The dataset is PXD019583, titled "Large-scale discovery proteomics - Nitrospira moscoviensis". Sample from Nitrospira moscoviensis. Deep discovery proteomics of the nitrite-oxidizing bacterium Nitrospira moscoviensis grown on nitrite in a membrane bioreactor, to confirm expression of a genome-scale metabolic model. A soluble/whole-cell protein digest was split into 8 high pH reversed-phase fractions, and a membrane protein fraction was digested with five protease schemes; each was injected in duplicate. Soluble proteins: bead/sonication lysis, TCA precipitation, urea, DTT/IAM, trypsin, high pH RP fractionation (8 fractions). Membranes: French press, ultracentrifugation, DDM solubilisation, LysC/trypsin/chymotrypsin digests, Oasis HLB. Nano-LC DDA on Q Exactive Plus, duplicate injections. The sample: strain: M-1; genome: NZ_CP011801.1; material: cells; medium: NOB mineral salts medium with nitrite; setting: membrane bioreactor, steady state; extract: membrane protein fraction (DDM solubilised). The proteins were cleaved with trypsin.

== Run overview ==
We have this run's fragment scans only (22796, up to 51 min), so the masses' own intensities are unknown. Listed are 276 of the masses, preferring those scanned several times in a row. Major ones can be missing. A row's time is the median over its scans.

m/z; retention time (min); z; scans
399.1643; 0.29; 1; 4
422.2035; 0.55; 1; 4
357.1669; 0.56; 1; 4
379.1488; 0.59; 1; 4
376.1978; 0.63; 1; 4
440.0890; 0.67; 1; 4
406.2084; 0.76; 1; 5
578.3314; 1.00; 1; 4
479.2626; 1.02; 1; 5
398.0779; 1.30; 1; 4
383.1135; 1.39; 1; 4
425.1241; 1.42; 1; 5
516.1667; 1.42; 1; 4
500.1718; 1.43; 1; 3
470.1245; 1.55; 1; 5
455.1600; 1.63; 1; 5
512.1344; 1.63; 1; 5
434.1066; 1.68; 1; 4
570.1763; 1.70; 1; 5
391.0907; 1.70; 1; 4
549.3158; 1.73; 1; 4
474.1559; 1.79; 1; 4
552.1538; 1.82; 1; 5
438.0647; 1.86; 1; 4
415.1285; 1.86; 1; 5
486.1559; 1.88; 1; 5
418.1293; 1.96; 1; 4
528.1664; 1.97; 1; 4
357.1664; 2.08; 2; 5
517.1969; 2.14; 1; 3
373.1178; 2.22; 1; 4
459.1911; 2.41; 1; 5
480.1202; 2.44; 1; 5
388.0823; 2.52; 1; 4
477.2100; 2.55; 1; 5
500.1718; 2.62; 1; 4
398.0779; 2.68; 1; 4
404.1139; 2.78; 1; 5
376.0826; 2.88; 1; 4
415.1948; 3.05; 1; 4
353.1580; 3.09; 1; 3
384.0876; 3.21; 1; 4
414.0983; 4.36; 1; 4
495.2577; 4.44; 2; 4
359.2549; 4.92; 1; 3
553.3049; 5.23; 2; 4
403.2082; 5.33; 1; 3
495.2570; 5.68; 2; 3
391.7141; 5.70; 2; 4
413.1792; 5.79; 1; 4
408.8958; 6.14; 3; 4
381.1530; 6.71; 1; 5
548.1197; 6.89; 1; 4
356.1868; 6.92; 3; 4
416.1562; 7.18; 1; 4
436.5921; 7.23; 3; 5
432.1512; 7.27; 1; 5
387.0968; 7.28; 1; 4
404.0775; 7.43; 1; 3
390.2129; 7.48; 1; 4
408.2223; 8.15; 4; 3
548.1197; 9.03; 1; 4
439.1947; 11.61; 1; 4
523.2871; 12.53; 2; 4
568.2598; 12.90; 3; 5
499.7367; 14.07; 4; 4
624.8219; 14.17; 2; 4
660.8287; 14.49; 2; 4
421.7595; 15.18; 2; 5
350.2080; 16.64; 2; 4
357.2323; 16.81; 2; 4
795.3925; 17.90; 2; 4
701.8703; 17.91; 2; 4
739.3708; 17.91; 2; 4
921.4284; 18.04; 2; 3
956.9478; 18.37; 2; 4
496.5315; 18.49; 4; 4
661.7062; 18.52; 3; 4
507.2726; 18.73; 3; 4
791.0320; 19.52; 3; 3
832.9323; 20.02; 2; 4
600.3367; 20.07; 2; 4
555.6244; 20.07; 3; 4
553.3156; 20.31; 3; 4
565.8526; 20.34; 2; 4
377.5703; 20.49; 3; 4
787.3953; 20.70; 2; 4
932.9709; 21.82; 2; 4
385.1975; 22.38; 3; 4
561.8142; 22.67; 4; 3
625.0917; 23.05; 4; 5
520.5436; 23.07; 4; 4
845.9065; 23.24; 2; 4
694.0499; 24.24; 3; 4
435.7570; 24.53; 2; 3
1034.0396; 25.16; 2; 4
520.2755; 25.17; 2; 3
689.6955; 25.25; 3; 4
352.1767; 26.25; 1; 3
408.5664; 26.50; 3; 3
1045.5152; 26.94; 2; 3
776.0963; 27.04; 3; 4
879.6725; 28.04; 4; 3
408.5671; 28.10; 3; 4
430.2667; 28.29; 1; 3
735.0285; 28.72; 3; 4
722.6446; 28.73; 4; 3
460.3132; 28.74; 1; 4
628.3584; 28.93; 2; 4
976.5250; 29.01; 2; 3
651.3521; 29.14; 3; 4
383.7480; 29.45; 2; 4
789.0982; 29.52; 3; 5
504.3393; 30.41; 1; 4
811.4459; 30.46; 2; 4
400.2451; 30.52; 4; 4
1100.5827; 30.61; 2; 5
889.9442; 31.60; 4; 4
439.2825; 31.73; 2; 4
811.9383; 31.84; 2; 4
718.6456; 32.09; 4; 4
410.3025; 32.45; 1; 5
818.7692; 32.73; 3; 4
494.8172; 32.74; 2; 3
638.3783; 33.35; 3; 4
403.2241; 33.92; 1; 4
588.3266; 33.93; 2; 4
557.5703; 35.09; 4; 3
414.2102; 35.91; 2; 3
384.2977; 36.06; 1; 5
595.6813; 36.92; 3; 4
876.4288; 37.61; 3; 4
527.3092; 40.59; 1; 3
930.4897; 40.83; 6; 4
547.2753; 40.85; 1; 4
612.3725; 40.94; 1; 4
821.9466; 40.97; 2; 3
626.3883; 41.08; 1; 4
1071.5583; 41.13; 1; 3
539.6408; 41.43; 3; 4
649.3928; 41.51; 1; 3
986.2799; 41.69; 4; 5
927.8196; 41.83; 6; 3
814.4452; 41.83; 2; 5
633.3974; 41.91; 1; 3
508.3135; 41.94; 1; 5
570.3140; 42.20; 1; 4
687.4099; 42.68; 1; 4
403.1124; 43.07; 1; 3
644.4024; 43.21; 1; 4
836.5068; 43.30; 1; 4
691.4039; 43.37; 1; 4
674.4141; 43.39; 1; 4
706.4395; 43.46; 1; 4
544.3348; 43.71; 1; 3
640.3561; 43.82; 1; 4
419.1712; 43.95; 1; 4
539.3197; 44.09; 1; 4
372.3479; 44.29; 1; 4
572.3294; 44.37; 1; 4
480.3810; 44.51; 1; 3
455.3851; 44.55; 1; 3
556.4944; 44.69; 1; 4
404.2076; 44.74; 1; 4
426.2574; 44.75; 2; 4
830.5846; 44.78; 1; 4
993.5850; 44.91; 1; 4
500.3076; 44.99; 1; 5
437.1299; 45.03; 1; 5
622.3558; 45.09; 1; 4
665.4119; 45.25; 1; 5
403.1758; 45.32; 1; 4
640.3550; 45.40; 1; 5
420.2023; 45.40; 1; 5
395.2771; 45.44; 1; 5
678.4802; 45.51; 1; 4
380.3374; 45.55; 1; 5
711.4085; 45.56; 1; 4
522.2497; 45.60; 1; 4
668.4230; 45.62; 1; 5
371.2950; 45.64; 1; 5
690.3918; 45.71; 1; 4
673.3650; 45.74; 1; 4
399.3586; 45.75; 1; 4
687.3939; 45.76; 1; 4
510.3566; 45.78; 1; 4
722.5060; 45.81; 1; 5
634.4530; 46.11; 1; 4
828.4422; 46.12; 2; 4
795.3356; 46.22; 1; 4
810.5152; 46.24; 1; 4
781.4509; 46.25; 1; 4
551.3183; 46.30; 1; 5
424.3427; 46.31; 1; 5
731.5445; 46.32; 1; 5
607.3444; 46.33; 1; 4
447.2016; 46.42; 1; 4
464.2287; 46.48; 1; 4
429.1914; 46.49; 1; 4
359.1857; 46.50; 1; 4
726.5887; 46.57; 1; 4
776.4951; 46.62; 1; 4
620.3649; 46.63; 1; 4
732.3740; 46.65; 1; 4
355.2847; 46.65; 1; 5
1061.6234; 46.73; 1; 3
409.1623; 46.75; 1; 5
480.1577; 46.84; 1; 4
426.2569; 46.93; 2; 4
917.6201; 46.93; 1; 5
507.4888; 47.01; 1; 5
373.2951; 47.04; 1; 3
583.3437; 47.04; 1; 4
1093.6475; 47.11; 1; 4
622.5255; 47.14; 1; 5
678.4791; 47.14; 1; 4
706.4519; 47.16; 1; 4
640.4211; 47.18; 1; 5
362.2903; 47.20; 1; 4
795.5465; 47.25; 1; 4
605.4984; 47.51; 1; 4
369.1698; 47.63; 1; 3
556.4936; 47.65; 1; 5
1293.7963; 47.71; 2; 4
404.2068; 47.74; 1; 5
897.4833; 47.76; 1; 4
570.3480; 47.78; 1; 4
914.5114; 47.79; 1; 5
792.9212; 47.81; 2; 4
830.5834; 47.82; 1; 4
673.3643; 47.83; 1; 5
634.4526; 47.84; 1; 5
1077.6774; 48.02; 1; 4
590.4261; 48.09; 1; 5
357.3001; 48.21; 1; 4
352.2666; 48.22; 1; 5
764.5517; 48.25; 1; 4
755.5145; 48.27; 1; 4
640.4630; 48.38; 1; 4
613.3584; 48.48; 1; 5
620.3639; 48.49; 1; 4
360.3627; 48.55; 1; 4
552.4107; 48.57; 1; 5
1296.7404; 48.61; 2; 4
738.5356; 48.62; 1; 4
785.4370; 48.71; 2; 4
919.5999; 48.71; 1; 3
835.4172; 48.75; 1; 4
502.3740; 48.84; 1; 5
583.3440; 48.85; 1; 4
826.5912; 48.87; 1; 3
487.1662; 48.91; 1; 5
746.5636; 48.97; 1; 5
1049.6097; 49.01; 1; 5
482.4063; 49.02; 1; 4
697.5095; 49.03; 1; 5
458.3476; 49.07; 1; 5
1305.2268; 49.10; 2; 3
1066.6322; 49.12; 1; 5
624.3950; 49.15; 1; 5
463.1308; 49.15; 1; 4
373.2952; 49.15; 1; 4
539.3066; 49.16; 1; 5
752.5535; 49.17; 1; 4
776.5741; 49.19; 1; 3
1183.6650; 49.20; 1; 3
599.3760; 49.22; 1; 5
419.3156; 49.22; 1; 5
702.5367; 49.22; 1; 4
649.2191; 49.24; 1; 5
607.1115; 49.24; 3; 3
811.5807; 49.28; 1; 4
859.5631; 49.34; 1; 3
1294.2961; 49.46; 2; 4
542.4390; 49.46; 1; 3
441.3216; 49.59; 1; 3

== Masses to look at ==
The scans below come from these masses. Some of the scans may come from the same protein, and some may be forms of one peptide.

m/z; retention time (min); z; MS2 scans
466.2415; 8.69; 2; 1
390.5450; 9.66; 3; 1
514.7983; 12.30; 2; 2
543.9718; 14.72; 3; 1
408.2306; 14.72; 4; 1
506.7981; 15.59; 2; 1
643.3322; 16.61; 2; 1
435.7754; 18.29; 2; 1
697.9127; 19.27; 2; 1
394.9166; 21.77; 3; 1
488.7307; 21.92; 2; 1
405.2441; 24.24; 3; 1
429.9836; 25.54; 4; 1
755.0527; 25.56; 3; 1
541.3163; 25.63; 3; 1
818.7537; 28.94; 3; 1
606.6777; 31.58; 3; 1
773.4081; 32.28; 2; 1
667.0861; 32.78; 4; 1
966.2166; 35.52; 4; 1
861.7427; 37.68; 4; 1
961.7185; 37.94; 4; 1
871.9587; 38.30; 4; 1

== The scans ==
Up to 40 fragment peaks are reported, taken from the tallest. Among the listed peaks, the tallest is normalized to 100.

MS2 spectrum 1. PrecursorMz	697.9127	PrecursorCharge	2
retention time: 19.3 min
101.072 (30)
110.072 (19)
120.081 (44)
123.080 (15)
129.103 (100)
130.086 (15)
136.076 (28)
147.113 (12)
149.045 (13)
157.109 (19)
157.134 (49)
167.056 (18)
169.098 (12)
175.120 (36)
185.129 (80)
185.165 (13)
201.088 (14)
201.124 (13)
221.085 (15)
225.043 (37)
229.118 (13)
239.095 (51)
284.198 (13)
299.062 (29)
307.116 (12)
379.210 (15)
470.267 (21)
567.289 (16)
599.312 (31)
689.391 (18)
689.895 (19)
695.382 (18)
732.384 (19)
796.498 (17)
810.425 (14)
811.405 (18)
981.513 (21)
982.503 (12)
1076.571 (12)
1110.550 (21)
Likeliest peptide: unassigned

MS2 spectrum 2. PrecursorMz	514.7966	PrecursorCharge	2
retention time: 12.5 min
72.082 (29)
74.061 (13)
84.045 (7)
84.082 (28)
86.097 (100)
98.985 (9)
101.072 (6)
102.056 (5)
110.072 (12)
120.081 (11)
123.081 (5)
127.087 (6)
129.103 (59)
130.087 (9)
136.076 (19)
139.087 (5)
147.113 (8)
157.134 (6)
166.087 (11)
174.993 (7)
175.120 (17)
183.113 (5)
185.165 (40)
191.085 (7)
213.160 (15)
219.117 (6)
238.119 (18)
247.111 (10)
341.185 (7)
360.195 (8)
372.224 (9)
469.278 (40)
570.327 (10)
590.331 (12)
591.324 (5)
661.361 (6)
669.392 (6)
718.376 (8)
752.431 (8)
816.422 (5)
Likeliest peptide: IVM(+15.99)VTPPQK
How sure: 0.99
Protein: Histidinol dehydrogenase (hisD, A0A0K2G8J1)
Marked peaks:
72.082 (29) immonium V
74.061 (13) immonium T
84.045 (7) immonium Q-NH3
84.082 (28) immonium K-NH3
86.097 (100) immonium L/I
98.985 (9) unassigned
101.072 (6) immonium Q
102.056 (5) unassigned
110.072 (12) unassigned
120.081 (11) unassigned
123.081 (5) unassigned
127.087 (6) unassigned
129.103 (59) y1-H2O
130.087 (9) y1-NH3
136.076 (19) unassigned
139.087 (5) unassigned
147.113 (8) y1
157.134 (6) unassigned
166.087 (11) unassigned
174.993 (7) unassigned
175.120 (17) unassigned
183.113 (5) unassigned
185.165 (40) a2
191.085 (7) unassigned
213.160 (15) b2
219.117 (6) internal VM(+15.99)-CO
238.119 (18) unassigned
247.111 (10) internal VM(+15.99)
341.185 (7) unassigned
360.195 (8) b3
372.224 (9) y3
469.278 (40) y4
570.327 (10) y5
590.331 (12) unassigned
591.324 (5) unassigned
661.361 (6) unassigned
669.392 (6) y6
718.376 (8) unassigned
752.431 (8) y7-CH4SO
816.422 (5) y7

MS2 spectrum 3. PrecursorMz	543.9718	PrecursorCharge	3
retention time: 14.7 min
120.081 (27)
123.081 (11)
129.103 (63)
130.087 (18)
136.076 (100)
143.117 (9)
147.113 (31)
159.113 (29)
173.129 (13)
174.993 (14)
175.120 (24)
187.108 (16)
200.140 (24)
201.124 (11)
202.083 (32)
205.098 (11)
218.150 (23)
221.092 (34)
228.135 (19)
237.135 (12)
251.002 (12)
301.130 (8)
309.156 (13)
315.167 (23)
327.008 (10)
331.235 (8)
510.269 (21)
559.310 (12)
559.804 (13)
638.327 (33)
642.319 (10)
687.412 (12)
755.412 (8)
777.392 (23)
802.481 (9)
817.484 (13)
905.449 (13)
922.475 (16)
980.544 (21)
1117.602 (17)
Likeliest peptide: VSNIVHYTKQELAK
How sure: 0.99
Protein: Histidinol dehydrogenase (hisD, A0A0K2G8J1)
Marked peaks:
120.081 (27) unassigned
123.081 (11) unassigned
129.103 (63) y1-H2O
130.087 (18) y1-NH3
136.076 (100) immonium Y
143.117 (9) unassigned
147.113 (31) y1
159.113 (29) a2
173.129 (13) unassigned
174.993 (14) unassigned
175.120 (24) unassigned
187.108 (16) b2
200.140 (24) y2-H2O
201.124 (11) y2-NH3
202.083 (32) unassigned
205.098 (11) unassigned
218.150 (23) y2
221.092 (34) unassigned
228.135 (19) unassigned
237.135 (12) unassigned
251.002 (12) unassigned
301.130 (8) unassigned
309.156 (13) unassigned
315.167 (23) internal SNI
327.008 (10) unassigned
331.235 (8) y3
510.269 (21) unassigned
559.310 (12) y9++
559.804 (13) unassigned
638.327 (33) unassigned
642.319 (10) unassigned
687.412 (12) unassigned
755.412 (8) unassigned
777.392 (23) unassigned
802.481 (9) unassigned
817.484 (13) y7
905.449 (13) unassigned
922.475 (16) unassigned
980.544 (21) y8
1117.602 (17) y9

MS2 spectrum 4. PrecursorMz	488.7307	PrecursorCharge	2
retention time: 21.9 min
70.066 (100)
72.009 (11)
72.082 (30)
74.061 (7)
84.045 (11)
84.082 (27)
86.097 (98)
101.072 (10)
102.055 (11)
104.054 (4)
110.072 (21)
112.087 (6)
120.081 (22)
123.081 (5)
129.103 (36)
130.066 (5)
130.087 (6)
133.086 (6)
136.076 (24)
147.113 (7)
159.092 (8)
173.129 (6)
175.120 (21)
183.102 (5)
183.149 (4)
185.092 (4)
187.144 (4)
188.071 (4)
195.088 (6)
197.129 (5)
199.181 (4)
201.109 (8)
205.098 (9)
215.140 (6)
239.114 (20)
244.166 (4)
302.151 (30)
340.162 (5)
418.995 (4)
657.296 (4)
Likeliest peptide: THTTFSPW
How sure: 0.45
Competing matches: other 0.55
Protein: ADP/GDP-polyphosphate phosphotransferase (NITMOv2_3951, A0A0K2GHC4), if the peptide is right
Marked peaks:
70.066 (100) immonium P
72.009 (11) unassigned
72.082 (30) unassigned
74.061 (7) a1
84.045 (11) unassigned
84.082 (27) unassigned
86.097 (98) unassigned
101.072 (10) unassigned
102.055 (11) unassigned
104.054 (4) unassigned
110.072 (21) immonium H
112.087 (6) unassigned
120.081 (22) immonium F
123.081 (5) unassigned
129.103 (36) unassigned
130.066 (5) unassigned
130.087 (6) unassigned
133.086 (6) unassigned
136.076 (24) unassigned
147.113 (7) unassigned
159.092 (8) immonium W
173.129 (6) unassigned
175.120 (21) unassigned
183.102 (5) unassigned
183.149 (4) unassigned
185.092 (4) unassigned
187.144 (4) unassigned
188.071 (4) unassigned
195.088 (6) unassigned
197.129 (5) unassigned
199.181 (4) unassigned
201.109 (8) unassigned
205.098 (9) y1
215.140 (6) unassigned
239.114 (20) b2
244.166 (4) unassigned
302.151 (30) y2
340.162 (5) b3
418.995 (4) unassigned
657.296 (4) b6-H2O

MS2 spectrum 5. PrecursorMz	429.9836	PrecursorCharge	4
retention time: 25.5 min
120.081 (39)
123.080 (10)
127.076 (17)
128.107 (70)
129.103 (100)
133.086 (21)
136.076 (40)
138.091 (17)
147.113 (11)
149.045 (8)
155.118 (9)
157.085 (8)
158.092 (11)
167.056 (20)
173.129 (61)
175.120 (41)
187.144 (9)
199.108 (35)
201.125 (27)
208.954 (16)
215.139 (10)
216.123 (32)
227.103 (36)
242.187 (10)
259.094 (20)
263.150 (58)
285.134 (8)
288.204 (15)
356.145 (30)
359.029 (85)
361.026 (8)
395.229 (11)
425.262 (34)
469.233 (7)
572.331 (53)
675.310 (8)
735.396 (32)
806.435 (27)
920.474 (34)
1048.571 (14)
Likeliest peptide: VTPEEIKNAYFHIR
How sure: 0.99
Protein: Histidinol dehydrogenase (hisD, A0A0K2G8J1)
Marked peaks:
120.081 (39) immonium F
123.080 (10) unassigned
127.076 (17) unassigned
128.107 (70) unassigned
129.103 (100) unassigned
133.086 (21) unassigned
136.076 (40) immonium Y
138.091 (17) unassigned
147.113 (11) unassigned
149.045 (8) unassigned
155.118 (9) unassigned
157.085 (8) unassigned
158.092 (11) y1-NH3
167.056 (20) unassigned
173.129 (61) a2
175.120 (41) y1
187.144 (9) unassigned
199.108 (35) unassigned
201.125 (27) b2
208.954 (16) unassigned
215.139 (10) unassigned
216.123 (32) unassigned
227.103 (36) unassigned
242.187 (10) unassigned
259.094 (20) unassigned
263.150 (58) unassigned
285.134 (8) unassigned
288.204 (15) y2
356.145 (30) internal PEE
359.029 (85) unassigned
361.026 (8) unassigned
395.229 (11) unassigned
425.262 (34) y3
469.233 (7) internal PEEI
572.331 (53) y4
675.310 (8) unassigned
735.396 (32) y5
806.435 (27) y6
920.474 (34) y7
1048.571 (14) y8

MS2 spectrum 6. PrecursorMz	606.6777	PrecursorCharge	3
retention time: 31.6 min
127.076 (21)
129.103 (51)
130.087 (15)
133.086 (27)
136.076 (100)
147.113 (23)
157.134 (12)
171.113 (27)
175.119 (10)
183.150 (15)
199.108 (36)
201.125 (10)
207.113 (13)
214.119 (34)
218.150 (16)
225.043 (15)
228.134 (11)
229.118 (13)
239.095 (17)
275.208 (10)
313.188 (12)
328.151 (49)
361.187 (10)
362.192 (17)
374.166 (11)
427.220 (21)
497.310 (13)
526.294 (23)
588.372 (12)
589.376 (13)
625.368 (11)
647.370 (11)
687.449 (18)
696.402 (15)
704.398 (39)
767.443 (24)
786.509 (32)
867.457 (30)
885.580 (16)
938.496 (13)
Likeliest peptide: LGGVQAVAALAYGTNTIAK
How sure: 0.99
Protein: Histidinol dehydrogenase (hisD, A0A0K2G8J1)
Marked peaks:
127.076 (21) unassigned
129.103 (51) y1-H2O
130.087 (15) y1-NH3
133.086 (27) unassigned
136.076 (100) immonium Y
147.113 (23) y1
157.134 (12) unassigned
171.113 (27) b2
175.119 (10) unassigned
183.150 (15) unassigned
199.108 (36) unassigned
201.125 (10) y2-NH3
207.113 (13) unassigned
214.119 (34) internal GGV
218.150 (16) y2
225.043 (15) unassigned
228.134 (11) b3
229.118 (13) unassigned
239.095 (17) unassigned
275.208 (10) unassigned
313.188 (12) internal AVAA
328.151 (49) unassigned
361.187 (10) unassigned
362.192 (17) unassigned
374.166 (11) internal GTNT
427.220 (21) unassigned
497.310 (13) unassigned
526.294 (23) b6
588.372 (12) unassigned
589.376 (13) unassigned
625.368 (11) b7
647.370 (11) y6
687.449 (18) unassigned
696.402 (15) b8
704.398 (39) y7
767.443 (24) b9
786.509 (32) unassigned
867.457 (30) y8
885.580 (16) unassigned
938.496 (13) y9

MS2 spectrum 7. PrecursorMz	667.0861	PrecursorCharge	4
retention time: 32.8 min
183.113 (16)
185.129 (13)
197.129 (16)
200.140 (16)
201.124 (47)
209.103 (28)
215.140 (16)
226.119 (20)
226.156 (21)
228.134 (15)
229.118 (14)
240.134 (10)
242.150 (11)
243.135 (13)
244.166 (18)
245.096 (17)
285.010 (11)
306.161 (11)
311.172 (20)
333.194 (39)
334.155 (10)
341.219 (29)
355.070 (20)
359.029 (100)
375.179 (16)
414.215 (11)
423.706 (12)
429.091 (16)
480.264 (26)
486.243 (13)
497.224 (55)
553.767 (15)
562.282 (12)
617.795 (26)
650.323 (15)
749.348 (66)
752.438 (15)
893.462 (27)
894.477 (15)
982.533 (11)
Likeliest peptide: AHFAHGQPM(+15.99)LQVEGGPVNIWFWK
How sure: 0.90
Protein: Putative nitrite oxidoreductase, membrane subunit (NITMOv2_0740, A0A0K2G877)
Marked peaks:
183.113 (16) unassigned
185.129 (13) unassigned
197.129 (16) unassigned
200.140 (16) unassigned
201.124 (47) unassigned
209.103 (28) b2
215.140 (16) unassigned
226.119 (20) unassigned
226.156 (21) unassigned
228.134 (15) unassigned
229.118 (14) unassigned
240.134 (10) unassigned
242.150 (11) unassigned
243.135 (13) unassigned
244.166 (18) unassigned
245.096 (17) unassigned
285.010 (11) unassigned
306.161 (11) unassigned
311.172 (20) internal PVN
333.194 (39) y2
334.155 (10) unassigned
341.219 (29) internal LQV
355.070 (20) unassigned
359.029 (100) unassigned
375.179 (16) b7++
414.215 (11) internal NIW
423.706 (12) b8++
429.091 (16) unassigned
480.264 (26) y3
486.243 (13) internal QPM(+15.99)L
497.224 (55) b9++
553.767 (15) b10++
562.282 (12) unassigned
617.795 (26) b11++
650.323 (15) unassigned
749.348 (66) b7
752.438 (15) unassigned
893.462 (27) y6
894.477 (15) unassigned
982.533 (11) unassigned

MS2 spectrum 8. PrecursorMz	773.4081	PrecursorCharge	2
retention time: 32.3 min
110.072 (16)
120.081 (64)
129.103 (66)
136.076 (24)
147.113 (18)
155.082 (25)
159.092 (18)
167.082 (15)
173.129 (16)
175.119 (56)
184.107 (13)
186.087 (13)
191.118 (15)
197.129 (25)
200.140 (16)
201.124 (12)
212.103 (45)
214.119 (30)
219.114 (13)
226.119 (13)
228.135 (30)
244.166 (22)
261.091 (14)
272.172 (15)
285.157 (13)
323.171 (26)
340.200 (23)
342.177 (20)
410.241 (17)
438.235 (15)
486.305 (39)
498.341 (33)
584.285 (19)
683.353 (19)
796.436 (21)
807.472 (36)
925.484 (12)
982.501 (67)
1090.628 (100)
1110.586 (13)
Likeliest peptide: (-17.03)-QLPNKGEIVFFDR
How sure: 0.99
Protein: ADP/GDP-polyphosphate phosphotransferase (NITMOv2_3951, A0A0K2GHC4)
Marked peaks:
110.072 (16) unassigned
120.081 (64) immonium F
129.103 (66) unassigned
136.076 (24) unassigned
147.113 (18) unassigned
155.082 (25) unassigned
159.092 (18) unassigned
167.082 (15) unassigned
173.129 (16) unassigned
175.119 (56) y1
184.107 (13) unassigned
186.087 (13) unassigned
191.118 (15) unassigned
197.129 (25) a2
200.140 (16) unassigned
201.124 (12) unassigned
212.103 (45) unassigned
214.119 (30) unassigned
219.114 (13) unassigned
226.119 (13) unassigned
228.135 (30) unassigned
244.166 (22) unassigned
261.091 (14) unassigned
272.172 (15) unassigned
285.157 (13) unassigned
323.171 (26) unassigned
340.200 (23) internal PNK
342.177 (20) unassigned
410.241 (17) unassigned
438.235 (15) unassigned
486.305 (39) unassigned
498.341 (33) unassigned
584.285 (19) y4
683.353 (19) y5
796.436 (21) y6
807.472 (36) unassigned
925.484 (12) y7
982.501 (67) y8
1090.628 (100) unassigned
1110.586 (13) y9

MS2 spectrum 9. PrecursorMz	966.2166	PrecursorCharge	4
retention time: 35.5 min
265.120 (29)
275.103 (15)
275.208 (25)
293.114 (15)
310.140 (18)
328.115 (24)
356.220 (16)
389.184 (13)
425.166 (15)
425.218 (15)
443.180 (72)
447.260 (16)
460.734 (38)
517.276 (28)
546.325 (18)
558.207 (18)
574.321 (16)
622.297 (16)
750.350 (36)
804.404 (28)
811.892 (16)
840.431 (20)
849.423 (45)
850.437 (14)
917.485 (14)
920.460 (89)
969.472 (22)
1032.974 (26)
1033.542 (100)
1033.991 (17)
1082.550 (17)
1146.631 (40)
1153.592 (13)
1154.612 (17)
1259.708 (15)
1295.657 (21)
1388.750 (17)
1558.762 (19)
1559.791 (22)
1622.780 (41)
Likeliest peptide: ALHDGQQVAILLEYEDPTEDPDDAAALEFM(+15.99)VGDKK selected as M+2
How sure: 0.99
Protein: Putative nitrite oxidoreductase, membrane subunit (NITMOv2_0740, A0A0K2G877)
Marked peaks:
265.120 (29) internal EY-CO
275.103 (15) internal EY-H2O
275.208 (25) y2
293.114 (15) internal EY
310.140 (18) unassigned
328.115 (24) internal DPD
356.220 (16) internal LLE
389.184 (13) unassigned
425.166 (15) unassigned
425.218 (15) b8++
443.180 (72) internal EDPT
447.260 (16) y4
460.734 (38) b9++
517.276 (28) b10++
546.325 (18) y5
558.207 (18) unassigned
574.321 (16) unassigned
622.297 (16) b6
750.350 (36) b7
804.404 (28) unassigned
811.892 (16) y15++
840.431 (20) y7
849.423 (45) b8
850.437 (14) unassigned
917.485 (14) unassigned
920.460 (89) b9
969.472 (22) y8
1032.974 (26) y19++
1033.542 (100) b10
1033.991 (17) unassigned
1082.550 (17) y9
1146.631 (40) b11
1153.592 (13) y10
1154.612 (17) unassigned
1259.708 (15) b12
1295.657 (21) y12
1388.750 (17) b13
1558.762 (19) unassigned
1559.791 (22) unassigned
1622.780 (41) y15

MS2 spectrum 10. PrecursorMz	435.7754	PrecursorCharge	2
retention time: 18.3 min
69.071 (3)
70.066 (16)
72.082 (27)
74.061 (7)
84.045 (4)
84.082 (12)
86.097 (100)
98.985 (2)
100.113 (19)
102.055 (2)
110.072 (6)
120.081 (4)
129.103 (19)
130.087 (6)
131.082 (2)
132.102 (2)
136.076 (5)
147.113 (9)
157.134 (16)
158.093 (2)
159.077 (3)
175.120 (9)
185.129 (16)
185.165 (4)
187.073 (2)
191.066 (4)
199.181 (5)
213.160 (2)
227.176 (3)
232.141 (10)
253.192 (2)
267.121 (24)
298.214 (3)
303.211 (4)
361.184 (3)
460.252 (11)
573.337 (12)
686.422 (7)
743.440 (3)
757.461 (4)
Likeliest peptide: IAILVEGR
How sure: 0.99
Protein: ADP/GDP-polyphosphate phosphotransferase (NITMOv2_3951, A0A0K2GHC4)
Marked peaks:
69.071 (3) unassigned
70.066 (16) unassigned
72.082 (27) immonium V
74.061 (7) unassigned
84.045 (4) immonium E-H2O
84.082 (12) unassigned
86.097 (100) immonium L/I
98.985 (2) unassigned
100.113 (19) unassigned
102.055 (2) immonium E
110.072 (6) unassigned
120.081 (4) unassigned
129.103 (19) unassigned
130.087 (6) unassigned
131.082 (2) unassigned
132.102 (2) unassigned
136.076 (5) unassigned
147.113 (9) unassigned
157.134 (16) a2
158.093 (2) y1-NH3
159.077 (3) internal EG-CO
175.120 (9) y1
185.129 (16) b2
185.165 (4) internal LV-CO
187.073 (2) internal EG
191.066 (4) unassigned
199.181 (5) internal IL-CO
213.160 (2) internal LV
227.176 (3) internal IL
232.141 (10) y2
253.192 (2) unassigned
267.121 (24) unassigned
298.214 (3) b3
303.211 (4) unassigned
361.184 (3) y3
460.252 (11) y4
573.337 (12) y5
686.422 (7) y6
743.440 (3) unassigned
757.461 (4) y7

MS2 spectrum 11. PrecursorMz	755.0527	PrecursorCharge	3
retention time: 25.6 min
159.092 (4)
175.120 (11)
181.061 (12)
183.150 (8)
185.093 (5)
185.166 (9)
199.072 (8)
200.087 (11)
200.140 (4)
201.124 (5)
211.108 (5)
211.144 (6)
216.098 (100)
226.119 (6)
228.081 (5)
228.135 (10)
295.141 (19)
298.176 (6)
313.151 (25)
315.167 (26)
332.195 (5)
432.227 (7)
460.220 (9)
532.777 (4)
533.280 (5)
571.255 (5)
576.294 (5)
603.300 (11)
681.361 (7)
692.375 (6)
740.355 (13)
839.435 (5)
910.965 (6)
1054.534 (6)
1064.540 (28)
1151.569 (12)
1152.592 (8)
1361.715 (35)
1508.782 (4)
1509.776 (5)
Likeliest peptide: SQVQPSQFPLSPQVHWQNR
How sure: 0.99
Protein: Putative nitrite oxidoreductase, membrane subunit (NITMOv2_0740, A0A0K2G877)
Marked peaks:
159.092 (4) immonium W
175.120 (11) y1
181.061 (12) unassigned
183.150 (8) internal PL-CO
185.093 (5) internal PS
185.166 (9) unassigned
199.072 (8) b2-NH3
200.087 (11) unassigned
200.140 (4) internal QV-CO
201.124 (5) internal LS
211.108 (5) unassigned
211.144 (6) internal PL
216.098 (100) b2
226.119 (6) internal QP
228.081 (5) unassigned
228.135 (10) internal QV
295.141 (19) internal QPS-H2O
298.176 (6) internal PLS
313.151 (25) internal QPS
315.167 (26) b3
332.195 (5) unassigned
432.227 (7) unassigned
460.220 (9) internal PSQF
532.777 (4) y8++
533.280 (5) y8++ isotope
571.255 (5) unassigned
576.294 (5) y9++
603.300 (11) y4
681.361 (7) y11++
692.375 (6) unassigned
740.355 (13) y5
839.435 (5) y6
910.965 (6) y15++
1054.534 (6) unassigned
1064.540 (28) y8
1151.569 (12) y9
1152.592 (8) unassigned
1361.715 (35) y11
1508.782 (4) y12
1509.776 (5) y12 isotope

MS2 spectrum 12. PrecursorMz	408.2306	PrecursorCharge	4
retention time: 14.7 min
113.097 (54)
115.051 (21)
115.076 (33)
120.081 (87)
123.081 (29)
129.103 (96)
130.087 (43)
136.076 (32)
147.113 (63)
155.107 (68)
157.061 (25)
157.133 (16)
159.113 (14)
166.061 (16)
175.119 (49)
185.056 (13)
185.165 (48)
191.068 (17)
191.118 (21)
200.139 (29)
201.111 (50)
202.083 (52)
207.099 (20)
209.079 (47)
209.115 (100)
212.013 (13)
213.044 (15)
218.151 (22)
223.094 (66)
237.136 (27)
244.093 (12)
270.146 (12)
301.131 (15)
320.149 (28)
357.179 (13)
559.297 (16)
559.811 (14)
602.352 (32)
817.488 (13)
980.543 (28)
Same neutral mass as scan 3, in a different charge state and at about the same time. Shared peaks include that scan's y1, y2, y7, y8 and y9++.
Likeliest peptide: VSNIVHYTKQELAK
How sure: 0.90
Protein: Histidinol dehydrogenase (hisD, A0A0K2G8J1)
Marked peaks:
113.097 (54) unassigned
115.051 (21) unassigned
115.076 (33) unassigned
120.081 (87) unassigned
123.081 (29) unassigned
129.103 (96) y1-H2O
130.087 (43) y1-NH3
136.076 (32) immonium Y
147.113 (63) y1
155.107 (68) unassigned
157.061 (25) unassigned
157.133 (16) unassigned
159.113 (14) a2
166.061 (16) unassigned
175.119 (49) unassigned
185.056 (13) unassigned
185.165 (48) unassigned
191.068 (17) unassigned
191.118 (21) unassigned
200.139 (29) y2-H2O
201.111 (50) unassigned
202.083 (52) unassigned
207.099 (20) unassigned
209.079 (47) unassigned
209.115 (100) unassigned
212.013 (13) unassigned
213.044 (15) unassigned
218.151 (22) y2
223.094 (66) unassigned
237.136 (27) unassigned
244.093 (12) unassigned
270.146 (12) unassigned
301.131 (15) unassigned
320.149 (28) unassigned
357.179 (13) unassigned
559.297 (16) y9++
559.811 (14) unassigned
602.352 (32) unassigned
817.488 (13) y7
980.543 (28) y8

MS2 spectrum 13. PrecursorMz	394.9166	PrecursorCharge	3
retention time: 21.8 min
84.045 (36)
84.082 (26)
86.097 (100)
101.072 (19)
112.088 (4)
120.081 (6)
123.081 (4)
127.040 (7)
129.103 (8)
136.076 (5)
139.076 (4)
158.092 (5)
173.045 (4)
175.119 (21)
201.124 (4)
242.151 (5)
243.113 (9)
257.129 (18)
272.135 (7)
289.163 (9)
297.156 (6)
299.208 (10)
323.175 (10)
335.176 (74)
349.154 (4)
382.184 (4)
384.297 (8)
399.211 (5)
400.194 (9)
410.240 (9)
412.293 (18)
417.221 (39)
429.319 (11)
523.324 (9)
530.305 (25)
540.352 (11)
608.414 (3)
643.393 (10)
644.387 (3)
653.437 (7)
Likeliest peptide: KGLIQLLQNR
How sure: 0.99
Protein: ADP/GDP-polyphosphate phosphotransferase (NITMOv2_3951, A0A0K2GHC4)
Marked peaks:
84.045 (36) immonium Q-NH3
84.082 (26) immonium K-NH3
86.097 (100) immonium L/I
101.072 (19) immonium Q
112.088 (4) immonium R-NH3
120.081 (6) unassigned
123.081 (4) unassigned
127.040 (7) unassigned
129.103 (8) unassigned
136.076 (5) unassigned
139.076 (4) unassigned
158.092 (5) y1-NH3
173.045 (4) unassigned
175.119 (21) y1
201.124 (4) unassigned
242.151 (5) internal IQ
243.113 (9) unassigned
257.129 (18) unassigned
272.135 (7) y2-NH3
289.163 (9) y2
297.156 (6) unassigned
299.208 (10) b3
323.175 (10) unassigned
335.176 (74) unassigned
349.154 (4) unassigned
382.184 (4) unassigned
384.297 (8) a4
399.211 (5) y3-H2O
400.194 (9) y3-NH3
410.240 (9) unassigned
412.293 (18) b4
417.221 (39) y3
429.319 (11) unassigned
523.324 (9) b5-NH3
530.305 (25) y4
540.352 (11) b5
608.414 (3) unassigned
643.393 (10) y5
644.387 (3) unassigned
653.437 (7) b6

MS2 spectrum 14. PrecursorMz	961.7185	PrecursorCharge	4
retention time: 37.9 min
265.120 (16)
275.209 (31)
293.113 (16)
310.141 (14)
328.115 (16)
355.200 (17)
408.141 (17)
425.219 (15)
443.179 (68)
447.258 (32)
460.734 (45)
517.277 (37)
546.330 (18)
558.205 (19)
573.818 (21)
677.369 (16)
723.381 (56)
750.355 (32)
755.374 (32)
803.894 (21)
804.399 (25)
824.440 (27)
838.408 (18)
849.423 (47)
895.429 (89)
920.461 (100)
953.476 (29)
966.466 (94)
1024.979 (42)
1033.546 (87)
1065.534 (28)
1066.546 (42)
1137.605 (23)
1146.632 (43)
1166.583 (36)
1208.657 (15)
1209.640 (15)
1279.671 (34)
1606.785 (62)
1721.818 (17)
Likeliest peptide: ALHDGQQVAILLEYEDPTEDPDDAAALEFMVGDKK
How sure: 0.99
Protein: Putative nitrite oxidoreductase, membrane subunit (NITMOv2_0740, A0A0K2G877)
Marked peaks:
265.120 (16) internal EY-CO
275.209 (31) y2
293.113 (16) internal EY
310.141 (14) unassigned
328.115 (16) internal DPD
355.200 (17) unassigned
408.141 (17) internal YED
425.219 (15) b8++
443.179 (68) internal EDPT
447.258 (32) y4
460.734 (45) b9++
517.277 (37) b10++
546.330 (18) y5
558.205 (19) unassigned
573.818 (21) b11++
677.369 (16) y6
723.381 (56) unassigned
750.355 (32) b7
755.374 (32) y14++
803.894 (21) y15++
804.399 (25) y15++ isotope
824.440 (27) y7
838.408 (18) unassigned
849.423 (47) b8
895.429 (89) unassigned
920.461 (100) b9
953.476 (29) y8
966.466 (94) unassigned
1024.979 (42) y19++
1033.546 (87) b10
1065.534 (28) unassigned
1066.546 (42) unassigned
1137.605 (23) y10
1146.632 (43) b11
1166.583 (36) unassigned
1208.657 (15) unassigned
1209.640 (15) unassigned
1279.671 (34) y12
1606.785 (62) y15
1721.818 (17) y16

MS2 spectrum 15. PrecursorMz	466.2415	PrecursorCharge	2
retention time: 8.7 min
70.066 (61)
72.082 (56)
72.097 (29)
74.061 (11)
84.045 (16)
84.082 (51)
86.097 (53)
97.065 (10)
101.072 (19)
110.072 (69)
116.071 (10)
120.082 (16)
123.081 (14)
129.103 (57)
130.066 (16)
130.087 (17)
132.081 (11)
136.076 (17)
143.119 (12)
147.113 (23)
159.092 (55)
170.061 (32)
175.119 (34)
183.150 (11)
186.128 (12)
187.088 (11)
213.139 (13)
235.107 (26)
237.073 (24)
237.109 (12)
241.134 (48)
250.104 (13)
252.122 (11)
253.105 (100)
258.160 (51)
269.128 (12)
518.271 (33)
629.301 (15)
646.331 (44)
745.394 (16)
Likeliest peptide: WVQSAGQR
How sure: 0.99
Protein: ADP/GDP-polyphosphate phosphotransferase (NITMOv2_3951, A0A0K2GHC4)
Marked peaks:
70.066 (61) unassigned
72.082 (56) immonium V
72.097 (29) unassigned
74.061 (11) unassigned
84.045 (16) immonium Q-NH3
84.082 (51) unassigned
86.097 (53) unassigned
97.065 (10) unassigned
101.072 (19) immonium Q
110.072 (69) unassigned
116.071 (10) unassigned
120.082 (16) unassigned
123.081 (14) unassigned
129.103 (57) unassigned
130.066 (16) unassigned
130.087 (17) unassigned
132.081 (11) unassigned
136.076 (17) unassigned
143.119 (12) unassigned
147.113 (23) unassigned
159.092 (55) immonium W
170.061 (32) unassigned
175.119 (34) y1
183.150 (11) unassigned
186.128 (12) unassigned
187.088 (11) unassigned
213.139 (13) unassigned
235.107 (26) unassigned
237.073 (24) unassigned
237.109 (12) unassigned
241.134 (48) unassigned
250.104 (13) unassigned
252.122 (11) unassigned
253.105 (100) unassigned
258.160 (51) a2
269.128 (12) unassigned
518.271 (33) y5
629.301 (15) b6
646.331 (44) y6
745.394 (16) y7

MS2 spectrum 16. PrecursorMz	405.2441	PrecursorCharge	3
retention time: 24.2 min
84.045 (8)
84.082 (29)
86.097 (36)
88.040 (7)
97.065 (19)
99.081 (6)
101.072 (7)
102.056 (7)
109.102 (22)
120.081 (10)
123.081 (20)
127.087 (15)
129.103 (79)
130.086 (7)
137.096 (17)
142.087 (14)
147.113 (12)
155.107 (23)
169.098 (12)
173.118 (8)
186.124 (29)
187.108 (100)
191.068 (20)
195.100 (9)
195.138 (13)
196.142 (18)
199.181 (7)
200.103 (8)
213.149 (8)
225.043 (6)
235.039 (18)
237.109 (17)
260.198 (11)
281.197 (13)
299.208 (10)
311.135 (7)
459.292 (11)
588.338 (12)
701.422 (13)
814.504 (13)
Likeliest peptide: DVGKLIEAQLK
How sure: 0.99
Protein: Histidinol dehydrogenase (hisD, A0A0K2G8J1)
Marked peaks:
84.045 (8) immonium E-H2O
84.082 (29) immonium K-NH3
86.097 (36) immonium L/I
88.040 (7) a1
97.065 (19) unassigned
99.081 (6) unassigned
101.072 (7) immonium Q
102.056 (7) immonium E
109.102 (22) unassigned
120.081 (10) unassigned
123.081 (20) unassigned
127.087 (15) unassigned
129.103 (79) y1-H2O
130.086 (7) y1-NH3
137.096 (17) unassigned
142.087 (14) unassigned
147.113 (12) y1
155.107 (23) unassigned
169.098 (12) unassigned
173.118 (8) unassigned
186.124 (29) unassigned
187.108 (100) a2
191.068 (20) unassigned
195.100 (9) unassigned
195.138 (13) unassigned
196.142 (18) unassigned
199.181 (7) unassigned
200.103 (8) unassigned
213.149 (8) unassigned
225.043 (6) unassigned
235.039 (18) unassigned
237.109 (17) unassigned
260.198 (11) y2
281.197 (13) unassigned
299.208 (10) internal GKL
311.135 (7) unassigned
459.292 (11) y4
588.338 (12) y5
701.422 (13) y6
814.504 (13) y7

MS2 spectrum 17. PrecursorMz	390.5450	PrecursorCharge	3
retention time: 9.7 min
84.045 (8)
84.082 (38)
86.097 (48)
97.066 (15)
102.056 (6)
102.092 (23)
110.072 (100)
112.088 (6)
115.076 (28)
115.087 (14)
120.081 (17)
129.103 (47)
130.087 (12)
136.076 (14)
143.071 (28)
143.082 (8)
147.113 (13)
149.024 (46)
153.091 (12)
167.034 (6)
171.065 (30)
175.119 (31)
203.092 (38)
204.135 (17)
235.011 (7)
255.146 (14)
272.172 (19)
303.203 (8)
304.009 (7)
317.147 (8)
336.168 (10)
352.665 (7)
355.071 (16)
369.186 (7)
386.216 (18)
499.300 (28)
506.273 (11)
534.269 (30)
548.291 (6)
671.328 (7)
Likeliest peptide: RFTEHLNPR
How sure: 0.99
Protein: ADP/GDP-polyphosphate phosphotransferase (NITMOv2_3951, A0A0K2GHC4)
Marked peaks:
84.045 (8) immonium E-H2O
84.082 (38) unassigned
86.097 (48) immonium L/I
97.066 (15) unassigned
102.056 (6) immonium E
102.092 (23) unassigned
110.072 (100) immonium H
112.088 (6) immonium R-NH3
115.076 (28) unassigned
115.087 (14) unassigned
120.081 (17) immonium F
129.103 (47) unassigned
130.087 (12) unassigned
136.076 (14) unassigned
143.071 (28) unassigned
143.082 (8) unassigned
147.113 (13) unassigned
149.024 (46) unassigned
153.091 (12) unassigned
167.034 (6) unassigned
171.065 (30) unassigned
175.119 (31) y1
203.092 (38) unassigned
204.135 (17) unassigned
235.011 (7) unassigned
255.146 (14) y2-NH3
272.172 (19) y2
303.203 (8) unassigned
304.009 (7) unassigned
317.147 (8) unassigned
336.168 (10) b5++
352.665 (7) unassigned
355.071 (16) unassigned
369.186 (7) y3-NH3
386.216 (18) y3
499.300 (28) y4
506.273 (11) a4
534.269 (30) b4
548.291 (6) unassigned
671.328 (7) b5

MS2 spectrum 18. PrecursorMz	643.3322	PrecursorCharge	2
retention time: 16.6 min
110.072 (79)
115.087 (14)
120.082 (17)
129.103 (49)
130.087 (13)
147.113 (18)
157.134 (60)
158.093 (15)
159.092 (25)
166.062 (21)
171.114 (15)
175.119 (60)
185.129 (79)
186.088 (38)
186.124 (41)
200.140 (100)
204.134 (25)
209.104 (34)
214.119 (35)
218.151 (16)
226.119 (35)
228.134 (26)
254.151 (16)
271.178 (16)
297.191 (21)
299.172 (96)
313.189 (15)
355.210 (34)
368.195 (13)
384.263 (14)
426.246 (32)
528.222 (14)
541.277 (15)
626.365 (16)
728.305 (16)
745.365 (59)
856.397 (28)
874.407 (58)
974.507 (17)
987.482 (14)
Likeliest peptide: LANIEGFDAHAK
How sure: 0.99
Protein: Histidinol dehydrogenase (hisD, A0A0K2G8J1)
Marked peaks:
110.072 (79) immonium H
115.087 (14) unassigned
120.082 (17) immonium F
129.103 (49) y1-H2O
130.087 (13) y1-NH3
147.113 (18) y1
157.134 (60) a2
158.093 (15) internal AN-CO
159.092 (25) unassigned
166.062 (21) unassigned
171.114 (15) unassigned
175.119 (60) unassigned
185.129 (79) b2
186.088 (38) internal AN
186.124 (41) unassigned
200.140 (100) y2-H2O
204.134 (25) unassigned
209.104 (34) internal AH
214.119 (35) unassigned
218.151 (16) y2
226.119 (35) unassigned
228.134 (26) internal NI
254.151 (16) unassigned
271.178 (16) a3
297.191 (21) unassigned
299.172 (96) b3
313.189 (15) unassigned
355.210 (34) y3
368.195 (13) unassigned
384.263 (14) unassigned
426.246 (32) y4
528.222 (14) unassigned
541.277 (15) y5
626.365 (16) unassigned
728.305 (16) unassigned
745.365 (59) y7
856.397 (28) y8-H2O
874.407 (58) y8
974.507 (17) unassigned
987.482 (14) y9

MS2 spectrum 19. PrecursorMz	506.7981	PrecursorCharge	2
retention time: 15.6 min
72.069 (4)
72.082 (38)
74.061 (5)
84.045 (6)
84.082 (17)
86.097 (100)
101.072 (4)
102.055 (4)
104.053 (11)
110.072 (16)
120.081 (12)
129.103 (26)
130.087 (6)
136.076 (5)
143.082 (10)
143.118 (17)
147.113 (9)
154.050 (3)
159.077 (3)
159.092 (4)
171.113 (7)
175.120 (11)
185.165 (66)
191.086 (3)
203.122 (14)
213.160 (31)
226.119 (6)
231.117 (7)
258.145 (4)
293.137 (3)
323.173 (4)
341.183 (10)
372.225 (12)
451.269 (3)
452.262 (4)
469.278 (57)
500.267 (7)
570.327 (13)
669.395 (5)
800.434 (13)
Compared with scan 2, this peptide measures about 16.00 Da lighter. Shared peaks include that scan's b2, y1, y3, y4, y5 and y6. Shifted by that mass: scan 2's y7 to 800.43.
Likeliest peptide: IVMVTPPQK
How sure: 0.99
Protein: Histidinol dehydrogenase (hisD, A0A0K2G8J1)
Marked peaks:
72.069 (4) unassigned
72.082 (38) immonium V
74.061 (5) immonium T
84.045 (6) immonium Q-NH3
84.082 (17) immonium K-NH3
86.097 (100) immonium L/I
101.072 (4) immonium Q
102.055 (4) unassigned
104.053 (11) immonium M
110.072 (16) unassigned
120.081 (12) unassigned
129.103 (26) y1-H2O
130.087 (6) y1-NH3
136.076 (5) unassigned
143.082 (10) unassigned
143.118 (17) unassigned
147.113 (9) y1
154.050 (3) unassigned
159.077 (3) unassigned
159.092 (4) unassigned
171.113 (7) unassigned
175.120 (11) unassigned
185.165 (66) a2
191.086 (3) unassigned
203.122 (14) internal VM-CO
213.160 (31) b2
226.119 (6) internal PQ
231.117 (7) internal VM
258.145 (4) y2-NH3
293.137 (3) unassigned
323.173 (4) internal PPQ
341.183 (10) unassigned
372.225 (12) y3
451.269 (3) y4-H2O
452.262 (4) unassigned
469.278 (57) y4
500.267 (7) unassigned
570.327 (13) y5
669.395 (5) y6
800.434 (13) y7

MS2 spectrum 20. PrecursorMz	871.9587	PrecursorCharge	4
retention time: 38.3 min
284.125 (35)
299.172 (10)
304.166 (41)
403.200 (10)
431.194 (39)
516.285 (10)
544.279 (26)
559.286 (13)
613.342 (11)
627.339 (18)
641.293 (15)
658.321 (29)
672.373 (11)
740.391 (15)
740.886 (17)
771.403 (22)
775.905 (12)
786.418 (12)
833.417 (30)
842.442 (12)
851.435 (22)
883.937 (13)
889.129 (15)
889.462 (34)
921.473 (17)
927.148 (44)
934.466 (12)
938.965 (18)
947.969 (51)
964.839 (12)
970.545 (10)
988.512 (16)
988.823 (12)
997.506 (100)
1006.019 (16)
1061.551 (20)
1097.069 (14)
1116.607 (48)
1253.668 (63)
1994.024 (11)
Likeliest peptide: VVFSRPLTTDHPEADTQVKPGEFINIAFAVW
How sure: 0.99
Protein: Putative nitrite oxidoreductase, membrane subunit (NITMOv2_0740, A0A0K2G877)
Marked peaks:
284.125 (35) internal PGE
299.172 (10) internal NIA
304.166 (41) y2
403.200 (10) unassigned
431.194 (39) internal PGEF
516.285 (10) unassigned
544.279 (26) internal PGEFI
559.286 (13) unassigned
613.342 (11) unassigned
627.339 (18) b11++
641.293 (15) unassigned
658.321 (29) internal PGEFIN
672.373 (11) unassigned
740.391 (15) b13++
740.886 (17) b13++ isotope
771.403 (22) unassigned
775.905 (12) b14++
786.418 (12) unassigned
833.417 (30) b15++
842.442 (12) unassigned
851.435 (22) b23+++
883.937 (13) b16++
889.129 (15) b24+++
889.462 (34) b24+++ isotope
921.473 (17) unassigned
927.148 (44) b25+++
934.466 (12) unassigned
938.965 (18) b17-H2O++
947.969 (51) b17++
964.839 (12) b26+++
970.545 (10) unassigned
988.512 (16) b27+++
988.823 (12) unassigned
997.506 (100) b18++
1006.019 (16) unassigned
1061.551 (20) b19++
1097.069 (14) unassigned
1116.607 (48) b10
1253.668 (63) b11
1994.024 (11) b18

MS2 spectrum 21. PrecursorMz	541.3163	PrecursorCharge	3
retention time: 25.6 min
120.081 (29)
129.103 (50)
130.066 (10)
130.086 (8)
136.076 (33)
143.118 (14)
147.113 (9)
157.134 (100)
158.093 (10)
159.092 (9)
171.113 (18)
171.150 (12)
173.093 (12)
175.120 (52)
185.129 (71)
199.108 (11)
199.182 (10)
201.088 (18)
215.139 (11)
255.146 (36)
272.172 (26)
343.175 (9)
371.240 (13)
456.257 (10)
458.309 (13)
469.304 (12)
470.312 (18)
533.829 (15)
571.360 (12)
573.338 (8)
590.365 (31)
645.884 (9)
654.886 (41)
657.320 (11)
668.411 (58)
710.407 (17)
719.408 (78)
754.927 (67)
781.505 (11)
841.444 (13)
Likeliest peptide: LAEELERIPTVVPR
How sure: 0.99
Protein: ADP/GDP-polyphosphate phosphotransferase (NITMOv2_3951, A0A0K2GHC4)
Marked peaks:
120.081 (29) unassigned
129.103 (50) unassigned
130.066 (10) unassigned
130.086 (8) unassigned
136.076 (33) unassigned
143.118 (14) unassigned
147.113 (9) unassigned
157.134 (100) a2
158.093 (10) y1-NH3
159.092 (9) unassigned
171.113 (18) internal PT-CO
171.150 (12) unassigned
173.093 (12) internal AE-CO
175.120 (52) y1
185.129 (71) b2
199.108 (11) internal PT
199.182 (10) unassigned
201.088 (18) internal AE
215.139 (11) unassigned
255.146 (36) y2-NH3
272.172 (26) y2
343.175 (9) unassigned
371.240 (13) y3
456.257 (10) unassigned
458.309 (13) unassigned
469.304 (12) y8++
470.312 (18) y4
533.829 (15) y9++
571.360 (12) y5
573.338 (8) unassigned
590.365 (31) y10++
645.884 (9) y11-H2O++
654.886 (41) y11++
657.320 (11) unassigned
668.411 (58) y6
710.407 (17) y12-H2O++
719.408 (78) y12++
754.927 (67) y13++
781.505 (11) unassigned
841.444 (13) b7

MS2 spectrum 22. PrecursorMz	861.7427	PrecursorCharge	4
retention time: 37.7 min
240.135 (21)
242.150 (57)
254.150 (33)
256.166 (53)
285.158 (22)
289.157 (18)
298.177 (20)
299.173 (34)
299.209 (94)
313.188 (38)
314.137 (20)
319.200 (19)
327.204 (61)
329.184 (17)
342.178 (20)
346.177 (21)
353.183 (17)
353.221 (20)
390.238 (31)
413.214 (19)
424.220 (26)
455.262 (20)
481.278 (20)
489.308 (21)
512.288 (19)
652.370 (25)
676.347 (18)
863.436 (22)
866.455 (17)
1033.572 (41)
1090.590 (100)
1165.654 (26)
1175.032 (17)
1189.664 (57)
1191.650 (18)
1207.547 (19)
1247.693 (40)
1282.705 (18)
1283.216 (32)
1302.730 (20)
Likeliest peptide: LGGVQAVAALAYGTNTIAKVDKIVGPGNIYVATAK
How sure: 0.90
Protein: Histidinol dehydrogenase (hisD, A0A0K2G8J1)
Marked peaks:
240.135 (21) unassigned
242.150 (57) internal AVA
254.150 (33) internal VGP
256.166 (53) internal AAL
285.158 (22) internal GVQ
289.157 (18) unassigned
298.177 (20) unassigned
299.173 (34) internal VQA
299.209 (94) a4
313.188 (38) internal AVAA
314.137 (20) unassigned
319.200 (19) y3
327.204 (61) b4
329.184 (17) internal NTI
342.178 (20) internal GGVQ
346.177 (21) unassigned
353.183 (17) unassigned
353.221 (20) unassigned
390.238 (31) y4
413.214 (19) unassigned
424.220 (26) unassigned
455.262 (20) b5
481.278 (20) unassigned
489.308 (21) y5
512.288 (19) unassigned
652.370 (25) y6
676.347 (18) unassigned
863.436 (22) unassigned
866.455 (17) unassigned
1033.572 (41) y10
1090.590 (100) y11
1165.654 (26) y23++
1175.032 (17) unassigned
1189.664 (57) y12
1191.650 (18) unassigned
1207.547 (19) unassigned
1247.693 (40) unassigned
1282.705 (18) y25++
1283.216 (32) b27++
1302.730 (20) y13

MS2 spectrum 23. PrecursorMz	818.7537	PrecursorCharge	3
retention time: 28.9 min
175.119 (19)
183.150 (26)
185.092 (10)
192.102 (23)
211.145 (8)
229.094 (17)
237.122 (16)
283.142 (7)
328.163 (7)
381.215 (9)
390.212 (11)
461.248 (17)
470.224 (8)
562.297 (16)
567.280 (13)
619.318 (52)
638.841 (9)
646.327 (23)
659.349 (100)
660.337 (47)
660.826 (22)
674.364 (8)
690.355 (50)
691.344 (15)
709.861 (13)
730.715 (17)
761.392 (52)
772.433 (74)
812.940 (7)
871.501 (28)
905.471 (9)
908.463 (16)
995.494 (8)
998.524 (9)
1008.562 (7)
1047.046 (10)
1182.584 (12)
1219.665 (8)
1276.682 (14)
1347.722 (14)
Likeliest peptide: YTPPSVADYIAGPNHVLPTGGTAR
How sure: 0.99
Protein: Histidinol dehydrogenase (hisD, A0A0K2G8J1)
Marked peaks:
175.119 (19) y1
183.150 (26) internal LP-CO
185.092 (10) internal PS
192.102 (23) unassigned
211.145 (8) internal LP
229.094 (17) unassigned
237.122 (16) a2
283.142 (7) unassigned
328.163 (7) unassigned
381.215 (9) internal PPSV
390.212 (11) unassigned
461.248 (17) y5
470.224 (8) internal PSVAD
562.297 (16) y6
567.280 (13) internal PPSVAD
619.318 (52) unassigned
638.841 (9) y13++
646.327 (23) unassigned
659.349 (100) y7
660.337 (47) unassigned
660.826 (22) unassigned
674.364 (8) y14++
690.355 (50) unassigned
691.344 (15) unassigned
709.861 (13) unassigned
730.715 (17) y22+++
761.392 (52) unassigned
772.433 (74) y8
812.940 (7) unassigned
871.501 (28) y9
905.471 (9) y18++
908.463 (16) unassigned
995.494 (8) unassigned
998.524 (9) y20++
1008.562 (7) y10
1047.046 (10) y21++
1182.584 (12) unassigned
1219.665 (8) y12
1276.682 (14) y13
1347.722 (14) y14

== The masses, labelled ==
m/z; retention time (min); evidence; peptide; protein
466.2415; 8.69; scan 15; WVQSAGQR; ADP/GDP-polyphosphate phosphotransferase (A0A0K2GHC4)
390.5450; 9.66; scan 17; RFTEHLNPR; ADP/GDP-polyphosphate phosphotransferase (A0A0K2GHC4)
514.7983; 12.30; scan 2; IVM(+15.99)VTPPQK; hisD
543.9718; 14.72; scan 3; VSNIVHYTKQELAK; hisD
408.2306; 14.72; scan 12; VSNIVHYTKQELAK; hisD
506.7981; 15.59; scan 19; IVMVTPPQK; hisD
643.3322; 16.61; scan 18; LANIEGFDAHAK; hisD
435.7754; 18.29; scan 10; IAILVEGR; ADP/GDP-polyphosphate phosphotransferase (A0A0K2GHC4)
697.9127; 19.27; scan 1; unassigned; -
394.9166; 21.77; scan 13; KGLIQLLQNR; ADP/GDP-polyphosphate phosphotransferase (A0A0K2GHC4)
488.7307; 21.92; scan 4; THTTFSPW (only a guess); ADP/GDP-polyphosphate phosphotransferase (A0A0K2GHC4), if the peptide is right
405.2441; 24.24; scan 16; DVGKLIEAQLK; hisD
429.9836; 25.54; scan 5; VTPEEIKNAYFHIR; hisD
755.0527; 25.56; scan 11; SQVQPSQFPLSPQVHWQNR; Putative nitrite oxidoreductase, membrane subunit (A0A0K2G877)
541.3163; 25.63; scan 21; LAEELERIPTVVPR; ADP/GDP-polyphosphate phosphotransferase (A0A0K2GHC4)
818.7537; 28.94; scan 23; YTPPSVADYIAGPNHVLPTGGTAR; hisD
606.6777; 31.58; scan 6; LGGVQAVAALAYGTNTIAK; hisD
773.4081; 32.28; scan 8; (-17.03)-QLPNKGEIVFFDR; ADP/GDP-polyphosphate phosphotransferase (A0A0K2GHC4)
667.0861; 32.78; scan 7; AHFAHGQPM(+15.99)LQVEGGPVNIWFWK; Putative nitrite oxidoreductase, membrane subunit (A0A0K2G877)
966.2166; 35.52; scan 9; ALHDGQQVAILLEYEDPTEDPDDAAALEFM(+15.99)VGDKK selected as M+2; Putative nitrite oxidoreductase, membrane subunit (A0A0K2G877)
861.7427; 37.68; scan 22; LGGVQAVAALAYGTNTIAKVDKIVGPGNIYVATAK; hisD
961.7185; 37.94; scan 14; ALHDGQQVAILLEYEDPTEDPDDAAALEFMVGDKK; Putative nitrite oxidoreductase, membrane subunit (A0A0K2G877)
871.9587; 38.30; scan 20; VVFSRPLTTDHPEADTQVKPGEFINIAFAVW; Putative nitrite oxidoreductase, membrane subunit (A0A0K2G877)

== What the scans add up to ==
- Scans 2, 3, 5, 6, 12, 16, 18, 19, 22 and 23: 8 peptides of Histidinol dehydrogenase (hisD, A0A0K2G8J1). These scans cover residues 67-80, 155-163, 185-219, 278-288, 352-375, 388-401 and 409-420 of its 427 residues.
- Scans 7, 9, 11, 14 and 20: 4 peptides of Putative nitrite oxidoreductase, membrane subunit (NITMOv2_0740, A0A0K2G877). These scans cover residues 60-78, 91-148 and 186-216 of its 279 residues.
- Scans 8, 10, 13, 15, 17 and 21: 6 peptides of ADP/GDP-polyphosphate phosphotransferase (NITMOv2_3951, A0A0K2GHC4). These scans cover residues 25-38, 70-79, 109-124, 135-143 and 169-181 of its 337 residues. Scan 4 may belong here too.